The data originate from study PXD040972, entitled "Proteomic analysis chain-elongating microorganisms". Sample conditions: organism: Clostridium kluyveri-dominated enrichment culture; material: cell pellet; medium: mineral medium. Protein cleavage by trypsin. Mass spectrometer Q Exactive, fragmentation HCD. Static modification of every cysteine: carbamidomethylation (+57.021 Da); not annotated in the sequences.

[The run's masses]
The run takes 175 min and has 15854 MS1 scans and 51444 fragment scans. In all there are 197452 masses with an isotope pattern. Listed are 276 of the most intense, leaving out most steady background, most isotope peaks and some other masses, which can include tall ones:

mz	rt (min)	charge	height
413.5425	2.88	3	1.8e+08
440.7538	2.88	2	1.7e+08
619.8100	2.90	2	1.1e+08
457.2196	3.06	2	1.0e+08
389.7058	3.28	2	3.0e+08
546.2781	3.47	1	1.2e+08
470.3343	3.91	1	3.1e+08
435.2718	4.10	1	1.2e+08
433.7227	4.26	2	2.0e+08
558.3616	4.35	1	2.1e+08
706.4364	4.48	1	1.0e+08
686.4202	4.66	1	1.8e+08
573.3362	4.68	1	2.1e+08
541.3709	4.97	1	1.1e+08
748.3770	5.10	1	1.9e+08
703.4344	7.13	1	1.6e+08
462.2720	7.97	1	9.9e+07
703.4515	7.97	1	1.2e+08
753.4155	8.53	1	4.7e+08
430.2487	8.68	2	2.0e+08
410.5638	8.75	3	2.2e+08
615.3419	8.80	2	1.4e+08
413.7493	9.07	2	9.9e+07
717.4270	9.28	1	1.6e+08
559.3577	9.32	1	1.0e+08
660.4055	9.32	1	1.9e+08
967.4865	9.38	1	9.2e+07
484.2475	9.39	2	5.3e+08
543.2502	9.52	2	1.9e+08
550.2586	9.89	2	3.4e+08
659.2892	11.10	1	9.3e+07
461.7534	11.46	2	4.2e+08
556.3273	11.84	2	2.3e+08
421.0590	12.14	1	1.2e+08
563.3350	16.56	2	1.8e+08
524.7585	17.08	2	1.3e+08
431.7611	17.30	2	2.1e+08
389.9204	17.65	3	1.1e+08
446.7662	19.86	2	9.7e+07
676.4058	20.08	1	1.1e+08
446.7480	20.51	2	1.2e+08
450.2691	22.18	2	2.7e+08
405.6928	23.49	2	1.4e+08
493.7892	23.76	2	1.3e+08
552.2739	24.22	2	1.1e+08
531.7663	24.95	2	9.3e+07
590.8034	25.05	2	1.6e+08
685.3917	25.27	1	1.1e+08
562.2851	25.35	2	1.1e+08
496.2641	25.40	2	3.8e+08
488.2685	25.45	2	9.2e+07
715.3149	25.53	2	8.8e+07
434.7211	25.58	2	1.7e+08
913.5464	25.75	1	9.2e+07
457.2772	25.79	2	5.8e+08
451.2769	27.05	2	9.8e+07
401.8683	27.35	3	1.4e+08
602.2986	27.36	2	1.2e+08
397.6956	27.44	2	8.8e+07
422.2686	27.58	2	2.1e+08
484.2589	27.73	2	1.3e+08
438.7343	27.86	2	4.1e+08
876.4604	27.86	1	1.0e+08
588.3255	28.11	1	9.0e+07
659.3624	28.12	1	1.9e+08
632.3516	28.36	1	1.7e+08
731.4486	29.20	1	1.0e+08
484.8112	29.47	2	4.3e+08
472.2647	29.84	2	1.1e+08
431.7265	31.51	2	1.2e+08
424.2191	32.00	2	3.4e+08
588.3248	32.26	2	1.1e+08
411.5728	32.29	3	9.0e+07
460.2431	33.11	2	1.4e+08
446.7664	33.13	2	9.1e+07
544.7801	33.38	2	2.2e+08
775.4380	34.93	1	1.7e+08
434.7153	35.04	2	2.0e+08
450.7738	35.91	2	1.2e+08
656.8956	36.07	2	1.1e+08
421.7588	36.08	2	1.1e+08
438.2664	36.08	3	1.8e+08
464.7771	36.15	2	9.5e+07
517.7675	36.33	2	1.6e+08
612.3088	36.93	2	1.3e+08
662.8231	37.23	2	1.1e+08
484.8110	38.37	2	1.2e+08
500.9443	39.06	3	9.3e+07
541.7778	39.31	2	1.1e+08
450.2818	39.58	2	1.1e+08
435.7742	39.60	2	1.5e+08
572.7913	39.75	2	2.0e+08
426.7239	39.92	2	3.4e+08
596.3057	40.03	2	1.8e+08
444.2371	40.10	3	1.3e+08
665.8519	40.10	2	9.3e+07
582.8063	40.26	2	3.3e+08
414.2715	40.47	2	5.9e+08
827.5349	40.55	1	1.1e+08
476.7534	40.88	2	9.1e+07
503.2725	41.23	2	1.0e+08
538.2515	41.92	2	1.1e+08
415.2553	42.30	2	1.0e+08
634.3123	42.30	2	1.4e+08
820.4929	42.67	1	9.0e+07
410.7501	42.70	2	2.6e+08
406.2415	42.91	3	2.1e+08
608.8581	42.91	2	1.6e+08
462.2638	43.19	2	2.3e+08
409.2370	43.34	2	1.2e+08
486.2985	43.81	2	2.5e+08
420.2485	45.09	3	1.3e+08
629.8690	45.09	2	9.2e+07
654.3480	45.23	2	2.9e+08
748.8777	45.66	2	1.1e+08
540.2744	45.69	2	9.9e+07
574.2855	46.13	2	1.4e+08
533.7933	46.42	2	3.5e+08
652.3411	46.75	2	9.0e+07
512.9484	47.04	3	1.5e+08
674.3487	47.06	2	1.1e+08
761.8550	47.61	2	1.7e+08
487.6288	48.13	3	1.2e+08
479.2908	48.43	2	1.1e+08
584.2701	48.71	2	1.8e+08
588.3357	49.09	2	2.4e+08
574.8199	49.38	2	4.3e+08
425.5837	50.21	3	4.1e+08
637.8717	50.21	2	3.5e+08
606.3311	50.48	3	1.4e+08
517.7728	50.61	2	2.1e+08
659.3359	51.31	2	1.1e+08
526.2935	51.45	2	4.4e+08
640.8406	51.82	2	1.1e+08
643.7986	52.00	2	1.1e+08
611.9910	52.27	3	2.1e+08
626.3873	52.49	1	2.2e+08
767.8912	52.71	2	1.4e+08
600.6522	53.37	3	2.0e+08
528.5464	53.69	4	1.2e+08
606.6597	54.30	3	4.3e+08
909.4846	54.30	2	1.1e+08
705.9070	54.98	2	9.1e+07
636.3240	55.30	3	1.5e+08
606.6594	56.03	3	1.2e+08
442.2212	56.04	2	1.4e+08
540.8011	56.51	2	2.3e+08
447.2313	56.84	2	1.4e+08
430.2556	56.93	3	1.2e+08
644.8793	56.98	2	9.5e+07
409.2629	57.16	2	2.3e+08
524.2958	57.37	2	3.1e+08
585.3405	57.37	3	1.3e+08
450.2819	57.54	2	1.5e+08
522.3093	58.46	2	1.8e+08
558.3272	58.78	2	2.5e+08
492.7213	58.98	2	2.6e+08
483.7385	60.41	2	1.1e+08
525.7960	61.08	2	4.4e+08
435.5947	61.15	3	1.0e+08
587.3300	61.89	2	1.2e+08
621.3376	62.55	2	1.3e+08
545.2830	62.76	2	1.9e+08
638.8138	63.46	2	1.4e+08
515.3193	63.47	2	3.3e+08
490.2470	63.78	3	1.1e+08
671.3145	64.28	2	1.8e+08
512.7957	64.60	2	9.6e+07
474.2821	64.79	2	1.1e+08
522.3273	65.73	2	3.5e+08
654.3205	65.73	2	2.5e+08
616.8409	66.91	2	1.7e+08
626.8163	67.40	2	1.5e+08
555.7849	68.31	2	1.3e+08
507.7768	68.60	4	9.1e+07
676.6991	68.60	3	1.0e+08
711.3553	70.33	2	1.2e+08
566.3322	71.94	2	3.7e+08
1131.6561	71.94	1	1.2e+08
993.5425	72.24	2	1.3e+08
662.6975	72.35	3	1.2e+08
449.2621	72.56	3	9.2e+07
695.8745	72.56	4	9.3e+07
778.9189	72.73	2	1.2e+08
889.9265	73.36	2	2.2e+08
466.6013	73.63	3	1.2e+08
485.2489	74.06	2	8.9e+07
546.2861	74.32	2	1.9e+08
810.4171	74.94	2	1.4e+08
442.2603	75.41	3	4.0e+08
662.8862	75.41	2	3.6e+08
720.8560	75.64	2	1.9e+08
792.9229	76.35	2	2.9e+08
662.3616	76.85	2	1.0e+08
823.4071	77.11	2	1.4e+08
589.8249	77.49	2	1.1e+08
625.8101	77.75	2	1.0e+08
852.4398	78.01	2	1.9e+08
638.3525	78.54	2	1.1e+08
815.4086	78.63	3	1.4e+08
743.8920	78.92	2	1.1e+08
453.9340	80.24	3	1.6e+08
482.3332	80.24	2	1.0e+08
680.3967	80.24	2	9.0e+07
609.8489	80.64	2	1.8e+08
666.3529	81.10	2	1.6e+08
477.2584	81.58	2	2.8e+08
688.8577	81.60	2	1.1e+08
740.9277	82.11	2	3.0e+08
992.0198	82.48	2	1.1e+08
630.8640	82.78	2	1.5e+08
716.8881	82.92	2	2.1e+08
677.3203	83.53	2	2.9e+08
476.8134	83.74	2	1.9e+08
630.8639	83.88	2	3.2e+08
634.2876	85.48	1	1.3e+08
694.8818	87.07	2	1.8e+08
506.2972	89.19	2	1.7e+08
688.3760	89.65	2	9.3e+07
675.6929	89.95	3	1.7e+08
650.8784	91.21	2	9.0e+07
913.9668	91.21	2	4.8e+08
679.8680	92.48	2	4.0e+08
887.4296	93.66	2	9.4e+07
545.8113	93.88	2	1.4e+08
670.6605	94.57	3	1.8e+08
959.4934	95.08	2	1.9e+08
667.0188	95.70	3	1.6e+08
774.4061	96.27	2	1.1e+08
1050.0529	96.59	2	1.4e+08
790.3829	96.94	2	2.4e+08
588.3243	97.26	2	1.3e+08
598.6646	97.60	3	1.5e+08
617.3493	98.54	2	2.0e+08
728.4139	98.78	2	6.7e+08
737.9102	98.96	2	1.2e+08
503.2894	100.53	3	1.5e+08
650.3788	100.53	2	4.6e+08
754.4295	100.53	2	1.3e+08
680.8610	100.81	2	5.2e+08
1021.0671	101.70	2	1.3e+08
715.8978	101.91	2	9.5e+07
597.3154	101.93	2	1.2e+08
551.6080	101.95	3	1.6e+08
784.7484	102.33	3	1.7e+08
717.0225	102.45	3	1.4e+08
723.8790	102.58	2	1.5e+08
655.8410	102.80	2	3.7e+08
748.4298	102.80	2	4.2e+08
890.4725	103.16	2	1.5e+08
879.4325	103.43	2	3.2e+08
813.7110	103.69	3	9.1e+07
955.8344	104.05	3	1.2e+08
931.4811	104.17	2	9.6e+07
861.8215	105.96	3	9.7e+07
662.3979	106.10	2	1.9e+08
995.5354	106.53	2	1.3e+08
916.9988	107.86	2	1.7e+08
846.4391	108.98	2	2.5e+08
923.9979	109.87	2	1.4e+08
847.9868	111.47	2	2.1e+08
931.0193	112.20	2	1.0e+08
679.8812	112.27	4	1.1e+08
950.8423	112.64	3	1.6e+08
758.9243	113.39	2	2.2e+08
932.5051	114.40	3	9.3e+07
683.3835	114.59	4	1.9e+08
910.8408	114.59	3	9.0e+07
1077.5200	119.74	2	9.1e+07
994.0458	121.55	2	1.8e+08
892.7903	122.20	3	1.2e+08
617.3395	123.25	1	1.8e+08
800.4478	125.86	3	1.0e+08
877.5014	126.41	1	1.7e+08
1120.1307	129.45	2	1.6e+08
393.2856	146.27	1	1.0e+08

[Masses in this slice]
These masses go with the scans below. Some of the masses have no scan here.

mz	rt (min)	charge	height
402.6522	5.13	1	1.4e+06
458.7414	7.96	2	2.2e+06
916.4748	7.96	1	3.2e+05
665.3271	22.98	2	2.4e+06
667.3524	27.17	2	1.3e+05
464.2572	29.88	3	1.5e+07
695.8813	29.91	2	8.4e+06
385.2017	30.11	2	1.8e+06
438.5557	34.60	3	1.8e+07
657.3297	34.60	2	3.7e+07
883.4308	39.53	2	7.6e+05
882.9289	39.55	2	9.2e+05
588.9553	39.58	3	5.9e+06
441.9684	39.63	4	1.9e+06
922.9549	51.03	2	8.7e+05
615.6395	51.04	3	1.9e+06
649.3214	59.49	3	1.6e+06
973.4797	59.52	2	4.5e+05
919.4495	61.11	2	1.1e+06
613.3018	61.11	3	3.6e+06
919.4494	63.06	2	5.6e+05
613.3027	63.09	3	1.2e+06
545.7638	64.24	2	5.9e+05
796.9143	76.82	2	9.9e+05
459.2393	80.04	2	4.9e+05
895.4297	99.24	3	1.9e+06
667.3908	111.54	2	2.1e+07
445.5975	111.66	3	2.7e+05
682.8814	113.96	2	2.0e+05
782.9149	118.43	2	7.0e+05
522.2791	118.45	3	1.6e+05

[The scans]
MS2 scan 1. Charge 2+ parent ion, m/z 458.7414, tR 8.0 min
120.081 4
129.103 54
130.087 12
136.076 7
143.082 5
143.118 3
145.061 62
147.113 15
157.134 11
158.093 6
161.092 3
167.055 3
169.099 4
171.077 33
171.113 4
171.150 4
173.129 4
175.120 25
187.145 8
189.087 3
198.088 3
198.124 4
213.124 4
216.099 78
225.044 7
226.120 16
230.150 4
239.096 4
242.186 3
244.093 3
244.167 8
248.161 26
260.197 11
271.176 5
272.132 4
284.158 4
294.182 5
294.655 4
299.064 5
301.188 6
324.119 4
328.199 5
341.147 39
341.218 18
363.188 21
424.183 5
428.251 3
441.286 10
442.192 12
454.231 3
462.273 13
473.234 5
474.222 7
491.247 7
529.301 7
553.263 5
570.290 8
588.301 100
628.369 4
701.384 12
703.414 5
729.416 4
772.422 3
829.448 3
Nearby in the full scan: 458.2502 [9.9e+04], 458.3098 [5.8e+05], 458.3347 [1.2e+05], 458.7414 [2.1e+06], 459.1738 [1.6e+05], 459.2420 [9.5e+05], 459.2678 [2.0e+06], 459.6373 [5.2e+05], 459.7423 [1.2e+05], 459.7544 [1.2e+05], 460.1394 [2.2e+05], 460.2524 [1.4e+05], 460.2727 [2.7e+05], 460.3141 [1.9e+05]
Peak identities: {"y1": 147.11, "y2": 248.16, "y3": 363.19, "y4": 491.25, "y5": 588.30, "y5++": 294.66, "y6": 701.38, "y7": 772.42, "y8": 829.45, "b2": 145.06, "b3": 216.10, "y1-H2O": 129.10, "y1-NH3": 130.09, "y2-H2O": 230.15, "y4-H2O": 473.23, "y4-NH3": 474.22, "y5-H2O": 570.29, "b3-H2O": 198.09, "int. PQ-CO": 198.12, "int. PQ": 226.12, "int. QD": 244.09, "int. PQD": 341.15, "int. PQDT": 442.19, "int. LPQD": 454.23}
Peptide: SGALPQDTK
P(correct): 99%

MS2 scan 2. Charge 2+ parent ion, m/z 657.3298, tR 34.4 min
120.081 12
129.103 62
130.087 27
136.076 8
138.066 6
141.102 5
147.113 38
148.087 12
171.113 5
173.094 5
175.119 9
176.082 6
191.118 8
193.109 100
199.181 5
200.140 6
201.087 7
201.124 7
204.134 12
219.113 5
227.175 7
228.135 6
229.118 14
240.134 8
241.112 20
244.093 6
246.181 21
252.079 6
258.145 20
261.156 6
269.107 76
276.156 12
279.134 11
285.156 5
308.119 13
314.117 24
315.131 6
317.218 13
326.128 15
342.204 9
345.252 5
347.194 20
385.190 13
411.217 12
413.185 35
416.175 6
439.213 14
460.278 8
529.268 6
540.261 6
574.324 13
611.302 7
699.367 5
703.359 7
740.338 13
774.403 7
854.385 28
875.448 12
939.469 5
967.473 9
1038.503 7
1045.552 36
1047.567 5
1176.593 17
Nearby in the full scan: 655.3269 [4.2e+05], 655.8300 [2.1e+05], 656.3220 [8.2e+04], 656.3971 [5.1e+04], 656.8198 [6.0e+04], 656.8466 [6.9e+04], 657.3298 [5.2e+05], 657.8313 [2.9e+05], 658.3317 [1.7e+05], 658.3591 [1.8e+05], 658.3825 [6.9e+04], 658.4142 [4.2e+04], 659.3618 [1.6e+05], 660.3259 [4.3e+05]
Peak identities: {"y1": 147.11, "y2": 276.16, "y3": 347.19, "y4": 460.28, "y5": 574.32, "y6": 703.36, "y7": 774.40, "y8": 875.45, "y10": 1045.55, "y11": 1176.59, "b2": 269.11, "b3": 326.13, "b4": 439.21, "b5": 540.26, "b6": 611.30, "b7": 740.34, "b8": 854.39, "b9": 967.47, "b10": 1038.50, "y1-H2O": 129.10, "y1-NH3": 130.09, "y2-H2O": 258.15, "b3-H2O": 308.12, "a2": 241.11, "a4": 411.22, "a9": 939.47, "int. GI": 171.11, "int. TA": 173.09, "int. NI-CO": 200.14, "int. AE": 201.09, "int. NI": 228.14, "int. EN": 244.09, "int. AEN": 315.13}
Peptide: HMGITAENIAEK
P(correct): 99%

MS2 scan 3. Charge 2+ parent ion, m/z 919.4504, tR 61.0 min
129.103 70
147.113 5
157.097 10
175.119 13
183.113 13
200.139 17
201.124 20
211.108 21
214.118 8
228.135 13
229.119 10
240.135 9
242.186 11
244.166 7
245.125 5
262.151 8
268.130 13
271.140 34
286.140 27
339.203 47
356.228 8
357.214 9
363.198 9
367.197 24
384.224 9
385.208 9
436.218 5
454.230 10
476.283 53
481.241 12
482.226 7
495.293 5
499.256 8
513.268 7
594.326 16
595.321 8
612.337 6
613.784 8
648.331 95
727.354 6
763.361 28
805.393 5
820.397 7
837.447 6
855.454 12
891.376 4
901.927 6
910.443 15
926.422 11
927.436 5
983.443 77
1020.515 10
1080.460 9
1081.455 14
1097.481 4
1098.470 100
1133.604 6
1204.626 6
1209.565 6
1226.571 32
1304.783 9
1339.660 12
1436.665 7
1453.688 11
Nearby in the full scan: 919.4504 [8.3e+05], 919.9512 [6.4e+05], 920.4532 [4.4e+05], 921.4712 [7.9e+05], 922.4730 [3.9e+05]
Peak identities: {"y1": 175.12, "y2": 262.15, "y3": 363.20, "y4": 476.28, "y6": 648.33, "y7": 763.36, "y8": 926.42, "y9": 983.44, "y10": 1097.48, "b2": 229.12, "b3": 286.14, "b4": 385.21, "b5": 499.26, "b6": 612.34, "y2-NH3": 245.13, "y10-NH3": 1080.46, "b2-H2O": 211.11, "b3-H2O": 268.13, "b4-H2O": 367.20, "b5-H2O": 481.24, "b5-NH3": 482.23, "b6-H2O": 594.33, "a2": 201.12, "a4": 357.21, "int. VG-CO": 129.10, "int. VG": 157.10, "int. NL-CO": 200.14, "int. VN": 214.12, "int. NL": 228.14, "int. GVN": 271.14, "int. GVNL": 384.22, "y10-NH3 13C": 1081.46}
Peptide: EVGVNLQNGYN[Deamidated]GDLTSR isolated at M+1
P(correct): 90%

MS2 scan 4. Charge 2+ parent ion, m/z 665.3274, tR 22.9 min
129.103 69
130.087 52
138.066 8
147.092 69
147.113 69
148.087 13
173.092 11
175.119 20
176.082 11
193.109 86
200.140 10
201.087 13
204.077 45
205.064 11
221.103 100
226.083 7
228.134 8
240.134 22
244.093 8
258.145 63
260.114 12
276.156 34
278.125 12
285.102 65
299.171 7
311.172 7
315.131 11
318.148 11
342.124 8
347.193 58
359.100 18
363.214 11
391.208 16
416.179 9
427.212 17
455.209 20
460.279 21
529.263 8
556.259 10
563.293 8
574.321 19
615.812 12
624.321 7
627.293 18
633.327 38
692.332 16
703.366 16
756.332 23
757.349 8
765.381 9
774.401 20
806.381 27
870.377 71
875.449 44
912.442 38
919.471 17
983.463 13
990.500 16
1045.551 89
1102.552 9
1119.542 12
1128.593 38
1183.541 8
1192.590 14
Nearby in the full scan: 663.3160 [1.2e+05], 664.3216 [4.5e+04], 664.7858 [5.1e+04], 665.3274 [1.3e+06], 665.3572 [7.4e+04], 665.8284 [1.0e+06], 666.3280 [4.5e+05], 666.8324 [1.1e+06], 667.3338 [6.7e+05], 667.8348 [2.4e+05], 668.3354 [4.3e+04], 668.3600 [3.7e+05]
Relative to scan 2, this peptide measures about 16.00 Da heavier. Recurring here: scan 2's y2, y3, y4, y5, y6, y7, y8 and y10. Moved by the same mass: scan 2's b2 to 285.10, b3 to 342.12, b4 to 455.21, b5 to 556.26, b6 to 627.29.
Peak identities: {"y1": 147.11, "y2": 276.16, "y3": 347.19, "y4": 460.28, "y5": 574.32, "y6": 703.37, "y7": 774.40, "y8": 875.45, "y10": 1045.55, "y11": 1192.59, "b2": 285.10, "b3": 342.12, "b4": 455.21, "b5": 556.26, "b6": 627.29, "b7": 756.33, "b8": 870.38, "b9": 983.46, "b11": 1183.54, "y1-H2O": 129.10, "y1-NH3": 130.09, "y2-H2O": 258.15, "y11-CH4SO": 1128.59, "b2-CH4SO": 221.10, "b3-CH4SO": 278.13, "b4-CH4SO": 391.21, "b6-CH4SO": 563.29, "b8-CH4SO": 806.38, "b9-CH4SO": 919.47, "b10-CH4SO": 990.50, "b11-CH4SO": 1119.54, "a4": 427.21, "p-CH4SO++": 633.33, "int. TA": 173.09, "int. NI-CO": 200.14, "int. AE": 201.09, "int. M[Oxidation]G": 205.06, "int. EN-H2O": 226.08, "int. NI": 228.13, "int. EN": 244.09, "int. NIA": 299.17, "int. AEN": 315.13, "int. M[Oxidation]GI": 318.15, "int. TAEN": 416.18}
Peptide: HM[Oxidation]GITAENIAEK
P(correct): 99%

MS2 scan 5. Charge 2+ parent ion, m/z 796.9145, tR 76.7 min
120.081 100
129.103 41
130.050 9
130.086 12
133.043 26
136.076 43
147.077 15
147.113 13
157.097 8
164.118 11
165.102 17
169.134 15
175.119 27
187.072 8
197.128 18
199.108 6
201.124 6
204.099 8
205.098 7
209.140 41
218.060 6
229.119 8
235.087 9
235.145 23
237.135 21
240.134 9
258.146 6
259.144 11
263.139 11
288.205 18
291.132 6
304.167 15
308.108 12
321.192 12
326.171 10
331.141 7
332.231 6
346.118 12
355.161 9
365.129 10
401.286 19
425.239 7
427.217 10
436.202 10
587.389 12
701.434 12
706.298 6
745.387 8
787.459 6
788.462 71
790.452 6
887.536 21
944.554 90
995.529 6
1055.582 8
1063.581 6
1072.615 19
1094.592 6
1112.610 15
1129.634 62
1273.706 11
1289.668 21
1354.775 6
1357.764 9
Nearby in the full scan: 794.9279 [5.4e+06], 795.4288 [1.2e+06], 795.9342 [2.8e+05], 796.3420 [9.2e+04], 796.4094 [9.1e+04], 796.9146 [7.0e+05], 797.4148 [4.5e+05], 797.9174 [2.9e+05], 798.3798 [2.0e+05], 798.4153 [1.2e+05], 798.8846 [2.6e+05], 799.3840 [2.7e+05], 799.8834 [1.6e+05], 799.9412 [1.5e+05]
Peak identities: {"y1": 175.12, "y2": 288.21, "y3": 401.29, "y5": 587.39, "y6": 701.43, "y7": 788.46, "y8": 887.54, "y9": 944.55, "y10": 1072.62, "y11": 1129.63, "y12": 1289.67, "b2": 157.10, "b3": 304.17, "b7": 706.30, "y10-NH3": 1055.58, "y11-NH3": 1112.61, "a2": 129.10, "int. GF": 205.10, "int. CG": 218.06, "int. FC": 308.11, "int. CGQ": 346.12, "int. GFC": 365.13, "immonium F": 120.08, "immonium C(cam)": 133.04}
Peptide: VGFCGQGVSNSVILR
P(correct): 99%

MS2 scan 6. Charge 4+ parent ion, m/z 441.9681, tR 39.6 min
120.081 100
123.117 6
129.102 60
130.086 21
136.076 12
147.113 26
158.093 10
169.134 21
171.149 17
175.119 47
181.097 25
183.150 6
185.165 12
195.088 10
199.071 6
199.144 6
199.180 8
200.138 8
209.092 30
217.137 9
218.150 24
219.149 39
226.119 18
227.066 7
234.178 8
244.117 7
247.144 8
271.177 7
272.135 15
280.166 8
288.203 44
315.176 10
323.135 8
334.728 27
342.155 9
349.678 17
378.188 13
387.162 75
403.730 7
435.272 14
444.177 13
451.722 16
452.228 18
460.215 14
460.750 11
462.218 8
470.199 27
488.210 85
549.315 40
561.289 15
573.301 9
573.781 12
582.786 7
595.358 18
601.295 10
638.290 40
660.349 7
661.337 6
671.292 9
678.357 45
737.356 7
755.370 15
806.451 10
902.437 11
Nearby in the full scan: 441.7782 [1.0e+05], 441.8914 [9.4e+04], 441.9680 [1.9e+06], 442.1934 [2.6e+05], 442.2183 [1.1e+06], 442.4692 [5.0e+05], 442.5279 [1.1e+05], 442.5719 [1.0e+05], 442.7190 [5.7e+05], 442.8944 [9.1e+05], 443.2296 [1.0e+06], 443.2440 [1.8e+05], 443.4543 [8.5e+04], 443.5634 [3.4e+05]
Peak identities: {"y1": 175.12, "y2": 288.20, "y3": 435.27, "y4": 549.32, "y5": 678.36, "y6": 806.45, "y6++": 403.73, "y7++": 460.75, "y9++": 582.79, "b2": 272.14, "b3": 387.16, "b4": 488.21, "b5": 601.30, "y1-NH3": 158.09, "y2-NH3": 271.18, "y5-H2O": 660.35, "y5-NH3": 661.34, "y9-H2O++": 573.78, "b4-H2O": 470.20, "a4": 460.22, "a5": 573.30, "immonium F": 120.08}
Peptide: RDDTIEDNKENFIR
P(correct): 99%

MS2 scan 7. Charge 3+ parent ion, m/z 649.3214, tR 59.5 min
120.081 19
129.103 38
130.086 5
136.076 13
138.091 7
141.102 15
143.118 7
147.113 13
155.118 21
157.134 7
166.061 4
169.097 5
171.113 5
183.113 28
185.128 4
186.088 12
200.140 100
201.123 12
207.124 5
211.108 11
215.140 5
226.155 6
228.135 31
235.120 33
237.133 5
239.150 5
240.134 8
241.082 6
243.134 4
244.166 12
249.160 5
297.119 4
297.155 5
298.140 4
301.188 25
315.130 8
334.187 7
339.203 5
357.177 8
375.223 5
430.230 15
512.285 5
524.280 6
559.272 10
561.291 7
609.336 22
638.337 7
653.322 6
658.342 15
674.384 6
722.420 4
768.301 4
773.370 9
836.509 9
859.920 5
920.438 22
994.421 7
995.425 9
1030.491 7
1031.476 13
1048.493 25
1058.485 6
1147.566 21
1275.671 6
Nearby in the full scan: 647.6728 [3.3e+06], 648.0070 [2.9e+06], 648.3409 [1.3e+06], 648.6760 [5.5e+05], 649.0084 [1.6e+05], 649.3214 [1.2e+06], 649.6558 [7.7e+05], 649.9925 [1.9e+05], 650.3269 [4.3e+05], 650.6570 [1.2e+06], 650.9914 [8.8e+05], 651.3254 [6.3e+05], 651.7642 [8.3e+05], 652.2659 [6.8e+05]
Peak identities: {"y1": 147.11, "y2": 244.17, "y3": 301.19, "y4": 430.23, "y5": 559.27, "y6": 658.34, "y7": 773.37, "y8": 920.44, "y9": 1048.49, "y10": 1147.57, "y11": 1275.67, "y11++": 638.34, "y15++": 859.92, "b2": 228.14, "b3": 357.18, "y1-H2O": 129.10, "y1-NH3": 130.09, "y2-H2O": 226.16, "y9-H2O": 1030.49, "y9-NH3": 1031.48, "b2-NH3": 211.11, "a2": 200.14, "int. GQ": 186.09, "int. LE-CO": 215.14, "int. LE": 243.13, "int. EGQ-H2O": 297.12, "int. EGQ": 315.13, "immonium F": 120.08}
Peptide: NLEEGQKVQFDVEEGPK
P(correct): 99%

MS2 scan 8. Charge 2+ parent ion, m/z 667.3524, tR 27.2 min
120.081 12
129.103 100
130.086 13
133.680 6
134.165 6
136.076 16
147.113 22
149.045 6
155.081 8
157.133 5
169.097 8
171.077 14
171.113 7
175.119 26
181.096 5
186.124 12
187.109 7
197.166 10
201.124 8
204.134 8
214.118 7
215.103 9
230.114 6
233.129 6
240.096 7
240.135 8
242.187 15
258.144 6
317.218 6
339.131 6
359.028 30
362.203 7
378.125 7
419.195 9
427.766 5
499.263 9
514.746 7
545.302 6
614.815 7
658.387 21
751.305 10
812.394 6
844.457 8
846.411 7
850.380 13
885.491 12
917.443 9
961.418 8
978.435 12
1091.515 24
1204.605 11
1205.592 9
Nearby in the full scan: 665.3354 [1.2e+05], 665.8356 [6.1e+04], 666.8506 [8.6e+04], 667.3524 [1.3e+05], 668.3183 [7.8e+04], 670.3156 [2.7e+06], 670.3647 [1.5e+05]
Peak identities: {"y1": 175.12, "y6": 751.31, "y7": 850.38, "y8": 978.44, "y9": 1091.52, "y10": 1204.61, "b2": 242.19}
Peptide: KLLQVEAECSR isolated at M+1
P(correct): 99%

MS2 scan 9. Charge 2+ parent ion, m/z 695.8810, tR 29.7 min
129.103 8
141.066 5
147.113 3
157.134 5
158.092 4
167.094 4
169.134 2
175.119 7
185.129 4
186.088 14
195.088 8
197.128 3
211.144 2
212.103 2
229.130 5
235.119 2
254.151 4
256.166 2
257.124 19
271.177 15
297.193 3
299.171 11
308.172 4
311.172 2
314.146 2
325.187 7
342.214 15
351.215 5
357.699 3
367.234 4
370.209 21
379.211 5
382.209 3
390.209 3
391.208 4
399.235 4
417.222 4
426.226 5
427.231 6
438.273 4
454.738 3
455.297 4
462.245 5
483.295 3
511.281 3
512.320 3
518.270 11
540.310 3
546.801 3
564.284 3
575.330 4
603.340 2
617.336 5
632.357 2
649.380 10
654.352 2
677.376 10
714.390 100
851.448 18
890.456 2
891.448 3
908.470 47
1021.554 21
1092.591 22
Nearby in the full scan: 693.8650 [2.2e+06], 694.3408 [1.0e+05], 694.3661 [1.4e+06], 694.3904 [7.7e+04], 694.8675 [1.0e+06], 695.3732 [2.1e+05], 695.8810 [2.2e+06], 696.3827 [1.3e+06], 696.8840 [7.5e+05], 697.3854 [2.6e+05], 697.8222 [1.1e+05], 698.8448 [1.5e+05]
Peak identities: {"y1": 175.12, "y4": 390.21, "y6": 518.27, "y7": 617.34, "y8": 714.39, "y8++": 357.70, "y9": 851.45, "y9++": 426.23, "y10": 908.47, "y10++": 454.74, "y11": 1021.55, "y11++": 511.28, "y12": 1092.59, "y12++": 546.80, "y13++": 603.34, "b3": 186.09, "b4": 299.17, "b5": 370.21, "b6": 483.30, "b7": 540.31, "b8": 677.38, "y2-NH3": 229.13, "y9-H2O++": 417.22, "y10-H2O": 890.46, "y10-NH3": 891.45, "a3": 158.09, "a4": 271.18, "a5": 342.21, "a6": 455.30, "a7": 512.32, "a8": 649.38, "int. AI-CO": 157.13, "int. GH-CO": 167.09, "int. PV-CO": 169.13, "int. AI": 185.13, "int. GH": 195.09, "int. PV": 197.13, "int. HP": 235.12, "int. PVG": 254.15, "int. AIA": 256.17, "int. LGH": 308.17, "int. PVGA": 325.19, "int. ALGH": 379.21, "int. GHPV": 391.21}
Peptide: GGAIALGHPVGASGAR
P(correct): 99%

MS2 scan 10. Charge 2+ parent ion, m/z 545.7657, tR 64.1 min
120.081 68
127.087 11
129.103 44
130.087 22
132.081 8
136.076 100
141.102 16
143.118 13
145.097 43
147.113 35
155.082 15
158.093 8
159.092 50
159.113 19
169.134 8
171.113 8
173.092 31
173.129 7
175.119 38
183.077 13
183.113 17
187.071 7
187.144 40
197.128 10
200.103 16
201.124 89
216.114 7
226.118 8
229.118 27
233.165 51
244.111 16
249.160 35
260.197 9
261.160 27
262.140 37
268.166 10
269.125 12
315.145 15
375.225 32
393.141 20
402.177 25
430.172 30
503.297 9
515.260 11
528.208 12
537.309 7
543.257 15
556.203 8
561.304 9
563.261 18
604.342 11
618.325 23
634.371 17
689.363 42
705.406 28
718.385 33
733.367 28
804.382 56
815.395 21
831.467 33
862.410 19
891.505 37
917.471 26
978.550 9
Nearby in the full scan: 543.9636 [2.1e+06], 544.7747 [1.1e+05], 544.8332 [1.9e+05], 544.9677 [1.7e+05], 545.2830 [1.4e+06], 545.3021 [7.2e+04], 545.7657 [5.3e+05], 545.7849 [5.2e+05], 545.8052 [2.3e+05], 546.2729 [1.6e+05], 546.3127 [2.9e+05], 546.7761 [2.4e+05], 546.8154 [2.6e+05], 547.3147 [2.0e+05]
Peak identities: {"y1": 175.12, "y4": 563.26, "y6": 733.37, "y7": 862.41, "b2": 229.12, "y1-NH3": 158.09, "a2": 201.12}
Peptide: DLEGICLDR
P(correct): 65%
Could also be: DLEGICIDR [25%]
The I/L forms fit the peaks equally well.

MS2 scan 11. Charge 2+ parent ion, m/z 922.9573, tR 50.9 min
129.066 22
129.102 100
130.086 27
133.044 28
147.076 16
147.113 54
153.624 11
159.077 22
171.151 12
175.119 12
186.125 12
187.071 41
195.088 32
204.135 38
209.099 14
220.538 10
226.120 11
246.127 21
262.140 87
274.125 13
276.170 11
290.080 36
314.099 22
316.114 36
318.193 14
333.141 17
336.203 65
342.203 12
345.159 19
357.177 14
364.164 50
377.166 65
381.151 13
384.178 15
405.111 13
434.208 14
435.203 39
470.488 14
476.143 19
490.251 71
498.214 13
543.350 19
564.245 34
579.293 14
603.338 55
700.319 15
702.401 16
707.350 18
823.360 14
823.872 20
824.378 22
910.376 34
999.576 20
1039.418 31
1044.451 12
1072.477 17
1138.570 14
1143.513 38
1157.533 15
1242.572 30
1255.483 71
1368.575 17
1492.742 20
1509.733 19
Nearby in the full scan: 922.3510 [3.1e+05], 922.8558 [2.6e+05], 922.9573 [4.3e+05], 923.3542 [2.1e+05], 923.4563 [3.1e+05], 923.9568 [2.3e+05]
Peak identities: {"y1": 147.11, "y2": 262.14, "y3": 377.17, "y4": 490.25, "y5": 603.34, "y6": 702.40, "y10": 1138.57, "y14": 1509.73, "y15++": 823.87, "b3": 336.20, "b6": 579.29, "b7": 707.35, "b10": 1072.48, "b11": 1143.51, "b12": 1242.57, "y1-H2O": 129.10, "y1-NH3": 130.09, "b3-H2O": 318.19, "a2": 171.15, "int. IID": 342.20, "int. HGGE": 381.15, "y15++ 13C": 824.38}
Peptide: VVHGGEQYSDAVIIDDK
P(correct): 99%

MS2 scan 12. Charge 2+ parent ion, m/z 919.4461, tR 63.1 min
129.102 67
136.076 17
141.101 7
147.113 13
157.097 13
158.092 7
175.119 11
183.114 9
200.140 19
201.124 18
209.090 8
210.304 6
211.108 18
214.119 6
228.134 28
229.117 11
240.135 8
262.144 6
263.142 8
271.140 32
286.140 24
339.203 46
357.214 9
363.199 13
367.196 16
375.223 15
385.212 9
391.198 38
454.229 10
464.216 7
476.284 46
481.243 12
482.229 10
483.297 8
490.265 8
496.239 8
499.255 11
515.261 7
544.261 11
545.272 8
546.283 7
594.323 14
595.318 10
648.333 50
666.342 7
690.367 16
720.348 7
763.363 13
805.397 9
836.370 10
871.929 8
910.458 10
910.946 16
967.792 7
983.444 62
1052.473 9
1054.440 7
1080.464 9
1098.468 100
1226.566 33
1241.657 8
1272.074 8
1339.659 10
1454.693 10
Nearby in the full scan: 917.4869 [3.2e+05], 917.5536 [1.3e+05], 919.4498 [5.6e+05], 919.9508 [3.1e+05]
Peak identities: {"y1": 175.12, "y3": 363.20, "y4": 476.28, "y6": 648.33, "y7": 763.36, "y9": 983.44, "b2": 229.12, "b3": 286.14, "b4": 385.21, "b5": 499.26, "y1-NH3": 158.09, "y10-NH3": 1080.46, "b2-H2O": 211.11, "b4-H2O": 367.20, "b5-H2O": 481.24, "b5-NH3": 482.23, "b6-H2O": 594.32, "b6-NH3": 595.32, "a2": 201.12, "a4": 357.21, "int. GVN": 271.14, "immonium Y": 136.08}
Peptide: EVGVNLQNGYN[Deamidated]GDLTSR isolated at M+1
P(correct): 90%

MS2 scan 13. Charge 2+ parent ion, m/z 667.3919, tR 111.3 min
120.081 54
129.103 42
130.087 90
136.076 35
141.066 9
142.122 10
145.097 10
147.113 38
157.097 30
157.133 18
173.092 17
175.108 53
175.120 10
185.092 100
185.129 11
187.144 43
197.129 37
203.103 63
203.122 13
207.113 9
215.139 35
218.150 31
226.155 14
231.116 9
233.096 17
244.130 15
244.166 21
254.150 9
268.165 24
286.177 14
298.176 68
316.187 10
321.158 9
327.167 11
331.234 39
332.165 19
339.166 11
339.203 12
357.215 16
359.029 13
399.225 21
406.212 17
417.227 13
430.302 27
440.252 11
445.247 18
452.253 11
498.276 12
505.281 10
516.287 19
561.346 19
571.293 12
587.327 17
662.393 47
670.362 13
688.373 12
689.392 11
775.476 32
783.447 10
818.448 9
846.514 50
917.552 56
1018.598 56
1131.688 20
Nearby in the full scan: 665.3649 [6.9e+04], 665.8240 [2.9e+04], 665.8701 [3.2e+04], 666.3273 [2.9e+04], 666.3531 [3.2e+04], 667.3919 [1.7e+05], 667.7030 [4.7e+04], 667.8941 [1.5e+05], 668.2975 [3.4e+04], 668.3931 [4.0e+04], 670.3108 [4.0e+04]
Peak identities: {"y1": 147.11, "y2": 218.15, "y3": 331.23, "y4": 430.30, "y5": 561.35, "y6": 662.39, "y7": 775.48, "y8": 846.51, "y9": 917.55, "y10": 1018.60, "y11": 1131.69, "b2": 203.10, "b3": 316.19, "y1-H2O": 129.10, "y1-NH3": 130.09, "b2-H2O": 185.09, "b3-H2O": 298.18, "b4-H2O": 399.23, "a2": 175.11, "int. TA-CO": 145.10, "int. AI-CO": 157.13, "int. TA": 173.09, "int. AI": 185.13, "int. TL-CO": 187.14, "int. TL-H2O": 197.13, "int. MV-CO": 203.12, "int. TL": 215.14, "int. MV": 231.12, "int. TM": 233.10, "int. TAA": 244.13, "int. LTA-H2O": 268.17, "int. LTA": 286.18, "int. TMV": 332.17, "int. LTAA": 357.22, "int. ITMV": 445.25}
Peptide: TTLTAAITMVLAK
P(correct): 99%

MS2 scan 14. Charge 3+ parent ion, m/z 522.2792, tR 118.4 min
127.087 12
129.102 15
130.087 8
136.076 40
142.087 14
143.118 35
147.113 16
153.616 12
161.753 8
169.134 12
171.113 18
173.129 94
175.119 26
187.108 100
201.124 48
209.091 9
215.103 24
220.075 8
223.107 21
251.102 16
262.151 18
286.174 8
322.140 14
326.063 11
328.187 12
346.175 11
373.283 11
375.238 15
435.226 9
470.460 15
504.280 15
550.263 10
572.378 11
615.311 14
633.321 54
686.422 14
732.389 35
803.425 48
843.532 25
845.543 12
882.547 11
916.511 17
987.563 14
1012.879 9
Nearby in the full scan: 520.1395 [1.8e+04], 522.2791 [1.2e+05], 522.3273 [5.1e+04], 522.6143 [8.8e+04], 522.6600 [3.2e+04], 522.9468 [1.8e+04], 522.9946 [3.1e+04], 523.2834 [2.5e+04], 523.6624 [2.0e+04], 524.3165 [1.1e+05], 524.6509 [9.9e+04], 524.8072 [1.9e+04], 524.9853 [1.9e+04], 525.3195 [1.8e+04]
Peak identities: {"y1": 175.12, "y2": 262.15, "y3": 375.24, "y4": 504.28, "y5": 633.32, "y6": 732.39, "y7": 803.43, "y8": 916.51, "b2": 215.10, "b3": 328.19, "y5-H2O": 615.31, "a2": 187.11, "int. AV-CO": 143.12, "int. AV": 171.11, "int. LS-CO": 173.13, "int. LS": 201.12, "int. SY-CO": 223.11, "int. SY": 251.10, "int. SYA": 322.14, "int. LSYA": 435.23, "immonium Y": 136.08}
Peptide: DVLSYAIAVEELSR
P(correct): 99%

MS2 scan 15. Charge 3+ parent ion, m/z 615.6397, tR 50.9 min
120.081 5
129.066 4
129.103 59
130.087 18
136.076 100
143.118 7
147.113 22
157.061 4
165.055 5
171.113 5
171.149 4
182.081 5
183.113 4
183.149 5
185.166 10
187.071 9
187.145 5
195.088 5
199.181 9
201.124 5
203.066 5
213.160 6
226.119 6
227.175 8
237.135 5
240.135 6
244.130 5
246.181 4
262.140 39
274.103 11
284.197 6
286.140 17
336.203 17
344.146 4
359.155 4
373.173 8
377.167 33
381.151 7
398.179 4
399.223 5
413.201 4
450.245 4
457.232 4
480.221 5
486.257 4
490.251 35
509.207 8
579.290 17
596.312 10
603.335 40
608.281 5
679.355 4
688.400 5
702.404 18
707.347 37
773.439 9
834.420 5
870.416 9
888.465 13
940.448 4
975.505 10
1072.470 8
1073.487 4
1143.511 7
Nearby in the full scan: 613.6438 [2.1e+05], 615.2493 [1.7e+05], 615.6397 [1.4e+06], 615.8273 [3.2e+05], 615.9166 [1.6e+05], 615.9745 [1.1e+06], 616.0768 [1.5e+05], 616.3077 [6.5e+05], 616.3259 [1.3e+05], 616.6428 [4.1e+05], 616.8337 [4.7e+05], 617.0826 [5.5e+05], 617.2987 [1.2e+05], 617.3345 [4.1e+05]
Same neutral mass as scan 11, at another charge and at about the same time. Recurring here: scan 11's b10, b11, y1, y2, y3, y4, y5 and y6.
Peak identities: {"y1": 147.11, "y2": 262.14, "y3": 377.17, "y4": 490.25, "y5": 603.34, "y6": 702.40, "y7": 773.44, "y8": 888.47, "y9": 975.51, "b3": 336.20, "b5": 450.25, "b6": 579.29, "b7": 707.35, "b8": 870.42, "b10": 1072.47, "b11": 1143.51, "y1-H2O": 129.10, "y1-NH3": 130.09, "y2-H2O": 244.13, "y3-H2O": 359.16, "a2": 171.15, "a7": 679.36, "int. AV-CO": 143.12, "int. AV": 171.11, "int. VI-CO": 185.17, "int. GE": 187.07, "int. HG": 195.09, "int. II-CO": 199.18, "int. SD": 203.07, "int. VI": 213.16, "int. II": 227.18, "int. VH": 237.14, "int. SDA": 274.10, "int. AVI": 284.20, "int. DAV": 286.14, "int. IDD": 344.15, "int. SDAV": 373.17, "int. HGGE": 381.15, "int. DAVI": 399.22, "int. IIDD": 457.23, "immonium Y": 136.08}
Peptide: VVHGGEQYSDAVIIDDK
P(correct): 99%

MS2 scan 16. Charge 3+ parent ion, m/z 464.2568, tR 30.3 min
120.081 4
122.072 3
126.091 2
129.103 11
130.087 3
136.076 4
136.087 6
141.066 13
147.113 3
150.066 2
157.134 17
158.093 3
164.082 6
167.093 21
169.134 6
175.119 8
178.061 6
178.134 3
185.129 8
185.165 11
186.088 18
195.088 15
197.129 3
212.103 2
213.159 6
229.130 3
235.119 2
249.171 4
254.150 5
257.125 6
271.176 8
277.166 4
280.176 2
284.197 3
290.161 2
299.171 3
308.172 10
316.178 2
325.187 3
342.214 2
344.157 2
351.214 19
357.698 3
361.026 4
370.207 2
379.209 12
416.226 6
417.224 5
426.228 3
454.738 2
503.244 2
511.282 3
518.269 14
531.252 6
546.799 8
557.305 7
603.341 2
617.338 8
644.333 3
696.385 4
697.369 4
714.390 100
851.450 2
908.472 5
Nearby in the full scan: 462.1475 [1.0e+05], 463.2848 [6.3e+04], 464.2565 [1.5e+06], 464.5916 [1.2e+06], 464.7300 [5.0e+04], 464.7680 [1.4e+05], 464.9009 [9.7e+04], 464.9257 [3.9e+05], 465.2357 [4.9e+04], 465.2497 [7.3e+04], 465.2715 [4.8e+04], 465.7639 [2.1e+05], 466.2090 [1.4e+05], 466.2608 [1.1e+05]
Same neutral mass as scan 9, in a different charge state. Recurring here: scan 9's y8++, y9, y9++, y10, y10++, y11++, y12++ and y13++.
Peak identities: {"y1": 175.12, "y6": 518.27, "y7": 617.34, "y8": 714.39, "y8++": 357.70, "y9": 851.45, "y9++": 426.23, "y10": 908.47, "y10++": 454.74, "y11++": 511.28, "y12++": 546.80, "y13++": 603.34, "b3": 186.09, "b4": 299.17, "b5": 370.21, "y2-NH3": 229.13, "y8-H2O": 696.39, "y8-NH3": 697.37, "y9-H2O++": 417.22, "a3": 158.09, "a4": 271.18, "a5": 342.21, "int. AI-CO": 157.13, "int. GH-CO": 167.09, "int. PV-CO": 169.13, "int. AI": 185.13, "int. GH": 195.09, "int. PV": 197.13, "int. HP": 235.12, "int. PVG": 254.15, "int. LGH": 308.17, "int. PVGA": 325.19, "int. ALGH": 379.21}
Peptide: GGAIALGHPVGASGAR
P(correct): 99%

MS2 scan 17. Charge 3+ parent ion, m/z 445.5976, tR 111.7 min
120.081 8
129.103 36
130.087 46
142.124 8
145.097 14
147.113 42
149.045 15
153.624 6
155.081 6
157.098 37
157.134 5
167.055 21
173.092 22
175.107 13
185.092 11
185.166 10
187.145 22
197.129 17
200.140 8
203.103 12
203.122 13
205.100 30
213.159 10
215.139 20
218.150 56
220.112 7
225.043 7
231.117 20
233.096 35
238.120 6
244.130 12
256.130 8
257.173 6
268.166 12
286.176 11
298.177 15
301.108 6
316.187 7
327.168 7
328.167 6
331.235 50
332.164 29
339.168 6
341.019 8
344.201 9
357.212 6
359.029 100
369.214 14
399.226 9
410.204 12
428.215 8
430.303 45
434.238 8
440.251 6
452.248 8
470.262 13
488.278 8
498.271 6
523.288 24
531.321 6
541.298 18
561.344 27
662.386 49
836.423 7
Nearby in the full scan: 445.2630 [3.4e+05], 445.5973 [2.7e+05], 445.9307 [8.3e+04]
Peak identities: {"y1": 147.11, "y2": 218.15, "y3": 331.24, "y4": 430.30, "y5": 561.34, "y6": 662.39, "b2": 203.10, "b3": 316.19, "y1-H2O": 129.10, "y1-NH3": 130.09, "y2-H2O": 200.14, "b2-H2O": 185.09, "b3-H2O": 298.18, "b4-H2O": 399.23, "b5-H2O": 470.26, "b6-H2O": 541.30, "a2": 175.11, "int. TAA": 244.13, "int. LTA-H2O": 268.17, "int. LTA": 286.18, "int. TMV": 332.16, "int. MVL": 344.20, "int. LTAA": 357.21}
Peptide: TTLTAAITMVLAK isolated at M+1
P(correct): 99%

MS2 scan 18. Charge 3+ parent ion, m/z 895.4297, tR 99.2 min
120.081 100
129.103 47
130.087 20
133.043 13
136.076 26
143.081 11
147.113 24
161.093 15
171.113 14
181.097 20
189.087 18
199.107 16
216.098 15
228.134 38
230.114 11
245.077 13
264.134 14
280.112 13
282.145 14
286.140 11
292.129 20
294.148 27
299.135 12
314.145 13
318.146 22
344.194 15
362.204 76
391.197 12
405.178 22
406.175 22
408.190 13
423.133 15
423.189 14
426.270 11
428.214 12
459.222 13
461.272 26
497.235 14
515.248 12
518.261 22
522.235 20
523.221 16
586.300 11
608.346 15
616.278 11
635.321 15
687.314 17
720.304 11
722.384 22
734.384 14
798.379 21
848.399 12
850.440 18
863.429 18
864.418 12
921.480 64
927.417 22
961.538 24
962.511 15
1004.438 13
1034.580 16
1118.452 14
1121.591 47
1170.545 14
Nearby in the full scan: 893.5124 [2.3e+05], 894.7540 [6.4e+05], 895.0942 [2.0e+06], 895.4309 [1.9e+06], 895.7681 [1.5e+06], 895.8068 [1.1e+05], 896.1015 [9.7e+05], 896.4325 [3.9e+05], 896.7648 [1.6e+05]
Peak identities: {"y1": 147.11, "y3": 362.20, "y4": 461.27, "y5": 608.35, "y6": 722.38, "y7": 850.44, "y8": 921.48, "y10": 1121.59, "b2": 228.13, "b3": 391.20, "b9": 1004.44, "y1-H2O": 129.10, "y1-NH3": 130.09, "y3-H2O": 344.19, "b5-NH3": 616.28, "b6-NH3": 687.31, "b10-NH3": 1118.45, "int. PT-CO": 171.11, "int. PT-H2O": 181.10, "int. PT": 199.11, "int. QS": 216.10, "int. TQ": 230.11, "int. YQ-CO": 264.13, "int. YQ": 292.13, "int. QNA": 314.15, "int. NYQ": 406.18, "int. PTTQ": 428.21, "int. PTTQS": 515.25, "immonium F": 120.08, "immonium Y": 136.08}
Peptide: INYQNAQGDMPTTQSIAQNFVSQK isolated at M+1
P(correct): 95%

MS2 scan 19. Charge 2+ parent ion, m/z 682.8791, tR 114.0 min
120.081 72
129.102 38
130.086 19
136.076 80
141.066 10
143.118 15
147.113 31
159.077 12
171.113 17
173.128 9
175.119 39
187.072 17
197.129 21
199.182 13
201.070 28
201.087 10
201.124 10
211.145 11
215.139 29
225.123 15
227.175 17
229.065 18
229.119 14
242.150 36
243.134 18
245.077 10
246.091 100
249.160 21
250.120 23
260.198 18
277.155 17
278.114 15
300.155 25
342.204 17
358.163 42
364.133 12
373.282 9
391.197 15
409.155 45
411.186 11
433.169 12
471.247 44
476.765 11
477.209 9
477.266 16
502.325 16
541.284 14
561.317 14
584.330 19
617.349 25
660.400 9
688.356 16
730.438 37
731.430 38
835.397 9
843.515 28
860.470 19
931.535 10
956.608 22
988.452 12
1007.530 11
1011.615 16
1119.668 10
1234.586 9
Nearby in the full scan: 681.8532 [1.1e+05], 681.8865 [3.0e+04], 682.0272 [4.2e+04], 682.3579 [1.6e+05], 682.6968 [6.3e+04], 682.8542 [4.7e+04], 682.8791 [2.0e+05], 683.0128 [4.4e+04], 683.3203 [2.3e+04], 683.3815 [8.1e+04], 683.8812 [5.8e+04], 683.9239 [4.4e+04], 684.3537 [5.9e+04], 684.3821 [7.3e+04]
Peak identities: {"y1": 147.11, "y2": 260.20, "y3": 373.28, "y4": 502.33, "y5": 617.35, "y6": 730.44, "y7": 843.52, "y8": 956.61, "y9": 1119.67, "b2": 246.09, "b3": 409.16, "y1-H2O": 129.10, "y1-NH3": 130.09, "b2-NH3": 229.07, "int. IID": 342.20, "int. IDE": 358.16, "int. NYL": 391.20, "int. IIDE": 471.25, "immonium Y": 136.08}
Peptide: MNYLIIDELIK
P(correct): 99%

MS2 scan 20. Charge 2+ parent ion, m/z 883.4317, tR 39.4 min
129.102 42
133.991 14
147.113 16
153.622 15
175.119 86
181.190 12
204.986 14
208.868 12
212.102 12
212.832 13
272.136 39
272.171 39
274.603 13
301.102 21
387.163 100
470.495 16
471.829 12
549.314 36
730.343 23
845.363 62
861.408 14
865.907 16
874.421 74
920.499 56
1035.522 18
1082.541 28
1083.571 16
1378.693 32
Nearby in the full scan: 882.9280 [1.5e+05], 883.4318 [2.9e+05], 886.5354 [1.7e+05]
Peak identities: {"y1": 175.12, "y4": 549.31, "y7": 920.50, "y8": 1035.52, "y11": 1378.69, "b2": 272.14, "b3": 387.16, "b6": 730.34, "b7": 845.36, "p-NH3++": 874.42}
Peptide: RDDTIEDNKENFIR isolated at M+1
P(correct): 90%

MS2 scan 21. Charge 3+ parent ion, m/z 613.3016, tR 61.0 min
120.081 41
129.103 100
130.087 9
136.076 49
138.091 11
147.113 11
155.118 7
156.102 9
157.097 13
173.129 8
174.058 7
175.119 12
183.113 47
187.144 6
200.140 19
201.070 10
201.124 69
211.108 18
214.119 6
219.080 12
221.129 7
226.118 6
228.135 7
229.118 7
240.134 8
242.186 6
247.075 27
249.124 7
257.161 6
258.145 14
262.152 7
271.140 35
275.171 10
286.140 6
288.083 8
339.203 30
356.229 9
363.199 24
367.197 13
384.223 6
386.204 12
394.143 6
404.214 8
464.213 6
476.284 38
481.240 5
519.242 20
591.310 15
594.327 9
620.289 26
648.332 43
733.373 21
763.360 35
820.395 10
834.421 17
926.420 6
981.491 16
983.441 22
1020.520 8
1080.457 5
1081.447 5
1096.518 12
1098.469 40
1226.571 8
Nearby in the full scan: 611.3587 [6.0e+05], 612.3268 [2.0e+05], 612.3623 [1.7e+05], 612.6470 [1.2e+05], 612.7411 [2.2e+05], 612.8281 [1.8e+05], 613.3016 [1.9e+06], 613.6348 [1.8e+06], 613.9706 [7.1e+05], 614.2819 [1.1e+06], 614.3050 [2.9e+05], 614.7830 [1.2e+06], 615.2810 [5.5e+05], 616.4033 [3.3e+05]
Peak identities: {"y1": 175.12, "y2": 262.15, "y3": 363.20, "y4": 476.28, "y5": 591.31, "y6": 648.33, "y7": 763.36, "y8": 926.42, "y9": 983.44, "b2": 229.12, "b3": 286.14, "y10-NH3": 1080.46, "b2-H2O": 211.11, "b4-H2O": 367.20, "b5-H2O": 481.24, "b6-H2O": 594.33, "a2": 201.12, "a3": 258.15, "int. GVN": 271.14, "int. N[Deamidated]GD": 288.08, "int. GVNL": 384.22, "immonium Y": 136.08}
Peptide: EVGVNLQNGYN[Deamidated]GDLTSR isolated at M+1
P(correct): 90%

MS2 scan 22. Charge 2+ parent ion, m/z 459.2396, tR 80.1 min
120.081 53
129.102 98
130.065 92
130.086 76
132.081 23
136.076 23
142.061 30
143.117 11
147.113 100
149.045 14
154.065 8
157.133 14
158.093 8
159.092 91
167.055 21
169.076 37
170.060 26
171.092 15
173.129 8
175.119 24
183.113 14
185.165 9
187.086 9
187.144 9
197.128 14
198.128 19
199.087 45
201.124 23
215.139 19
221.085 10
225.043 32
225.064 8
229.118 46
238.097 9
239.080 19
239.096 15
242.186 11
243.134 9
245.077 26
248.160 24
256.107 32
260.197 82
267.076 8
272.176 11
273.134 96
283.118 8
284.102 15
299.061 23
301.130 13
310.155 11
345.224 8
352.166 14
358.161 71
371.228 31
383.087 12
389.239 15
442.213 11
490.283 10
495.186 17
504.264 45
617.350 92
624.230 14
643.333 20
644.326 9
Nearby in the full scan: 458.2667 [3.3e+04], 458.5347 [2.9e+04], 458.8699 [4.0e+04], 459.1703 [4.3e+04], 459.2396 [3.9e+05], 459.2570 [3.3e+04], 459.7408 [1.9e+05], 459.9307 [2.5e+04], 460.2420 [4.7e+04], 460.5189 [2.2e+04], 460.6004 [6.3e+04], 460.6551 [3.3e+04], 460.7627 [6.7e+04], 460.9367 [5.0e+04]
Peak identities: {"y1": 147.11, "y2": 260.20, "y3": 389.24, "y4": 504.26, "y5": 617.35, "b2": 301.13, "y1-H2O": 129.10, "y1-NH3": 130.09, "y2-H2O": 242.19, "y3-H2O": 371.23, "b2-H2O": 283.12, "b2-NH3": 284.10, "a2": 273.13, "int. LDE": 358.16, "immonium W": 159.09}
Peptide: NWLDEIK
P(correct): 98%

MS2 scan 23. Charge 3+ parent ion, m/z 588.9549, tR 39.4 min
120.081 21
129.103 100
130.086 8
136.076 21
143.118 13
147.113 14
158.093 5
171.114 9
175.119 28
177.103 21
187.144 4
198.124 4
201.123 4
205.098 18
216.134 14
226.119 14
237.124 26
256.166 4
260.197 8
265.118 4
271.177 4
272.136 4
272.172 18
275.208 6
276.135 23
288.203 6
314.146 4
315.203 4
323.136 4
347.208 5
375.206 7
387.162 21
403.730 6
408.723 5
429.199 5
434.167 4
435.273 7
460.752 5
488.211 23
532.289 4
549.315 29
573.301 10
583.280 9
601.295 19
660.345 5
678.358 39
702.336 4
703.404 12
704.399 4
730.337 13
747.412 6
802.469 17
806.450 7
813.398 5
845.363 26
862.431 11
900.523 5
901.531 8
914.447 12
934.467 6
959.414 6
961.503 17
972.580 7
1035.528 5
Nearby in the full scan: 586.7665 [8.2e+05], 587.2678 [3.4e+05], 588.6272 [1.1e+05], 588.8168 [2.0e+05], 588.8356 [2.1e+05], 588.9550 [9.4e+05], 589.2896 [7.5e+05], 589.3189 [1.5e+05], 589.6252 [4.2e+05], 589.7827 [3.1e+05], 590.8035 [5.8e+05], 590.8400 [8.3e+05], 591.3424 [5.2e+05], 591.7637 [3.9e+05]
Same neutral mass as scan 6, in a different charge state and at about the same time. Shared peaks include that scan's y1, y2, y3, y4, y5, y6, y6++ and y7++.
Peak identities: {"y1": 175.12, "y2": 288.20, "y3": 435.27, "y4": 549.32, "y5": 678.36, "y6": 806.45, "y6++": 403.73, "y7++": 460.75, "y8": 1035.53, "b2": 272.14, "b3": 387.16, "b4": 488.21, "b5": 601.30, "b6": 730.34, "b7": 845.36, "b8": 959.41, "y1-NH3": 158.09, "y2-NH3": 271.18, "y4-NH3": 532.29, "y5-H2O": 660.35, "a5": 573.30, "p-NH3+++": 583.28, "int. NFI": 375.21, "immonium F": 120.08}
Peptide: RDDTIEDNKENFIR
P(correct): 99%

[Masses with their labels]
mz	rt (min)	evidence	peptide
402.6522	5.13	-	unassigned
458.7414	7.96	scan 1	SGALPQDTK
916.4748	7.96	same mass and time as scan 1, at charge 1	SGALPQDTK
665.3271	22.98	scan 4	HM[Oxidation]GITAENIAEK
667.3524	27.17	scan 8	KLLQVEAECSR isolated at M+1
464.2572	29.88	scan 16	GGAIALGHPVGASGAR
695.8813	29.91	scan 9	GGAIALGHPVGASGAR
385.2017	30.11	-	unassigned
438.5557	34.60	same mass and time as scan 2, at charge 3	HMGITAENIAEK
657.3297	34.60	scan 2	HMGITAENIAEK
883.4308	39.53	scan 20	RDDTIEDNKENFIR isolated at M+1
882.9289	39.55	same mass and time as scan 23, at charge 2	RDDTIEDNKENFIR
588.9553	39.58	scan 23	RDDTIEDNKENFIR
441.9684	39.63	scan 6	RDDTIEDNKENFIR
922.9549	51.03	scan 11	VVHGGEQYSDAVIIDDK
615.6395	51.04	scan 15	VVHGGEQYSDAVIIDDK
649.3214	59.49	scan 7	NLEEGQKVQFDVEEGPK
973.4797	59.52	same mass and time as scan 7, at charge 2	NLEEGQKVQFDVEEGPK
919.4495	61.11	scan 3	EVGVNLQNGYN[Deamidated]GDLTSR isolated at M+1
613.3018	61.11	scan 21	EVGVNLQNGYN[Deamidated]GDLTSR isolated at M+1
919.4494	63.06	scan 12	EVGVNLQNGYN[Deamidated]GDLTSR isolated at M+1
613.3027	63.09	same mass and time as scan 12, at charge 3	EVGVNLQNGYN[Deamidated]GDLTSR isolated at M+1
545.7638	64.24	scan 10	DLEGICLDR (I or L uncertain)
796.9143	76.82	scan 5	VGFCGQGVSNSVILR
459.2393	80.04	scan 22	NWLDEIK
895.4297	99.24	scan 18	INYQNAQGDMPTTQSIAQNFVSQK isolated at M+1
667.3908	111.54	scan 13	TTLTAAITMVLAK
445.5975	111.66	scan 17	TTLTAAITMVLAK isolated at M+1
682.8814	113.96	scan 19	MNYLIIDELIK
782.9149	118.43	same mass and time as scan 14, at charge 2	DVLSYAIAVEELSR
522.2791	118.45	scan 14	DVLSYAIAVEELSR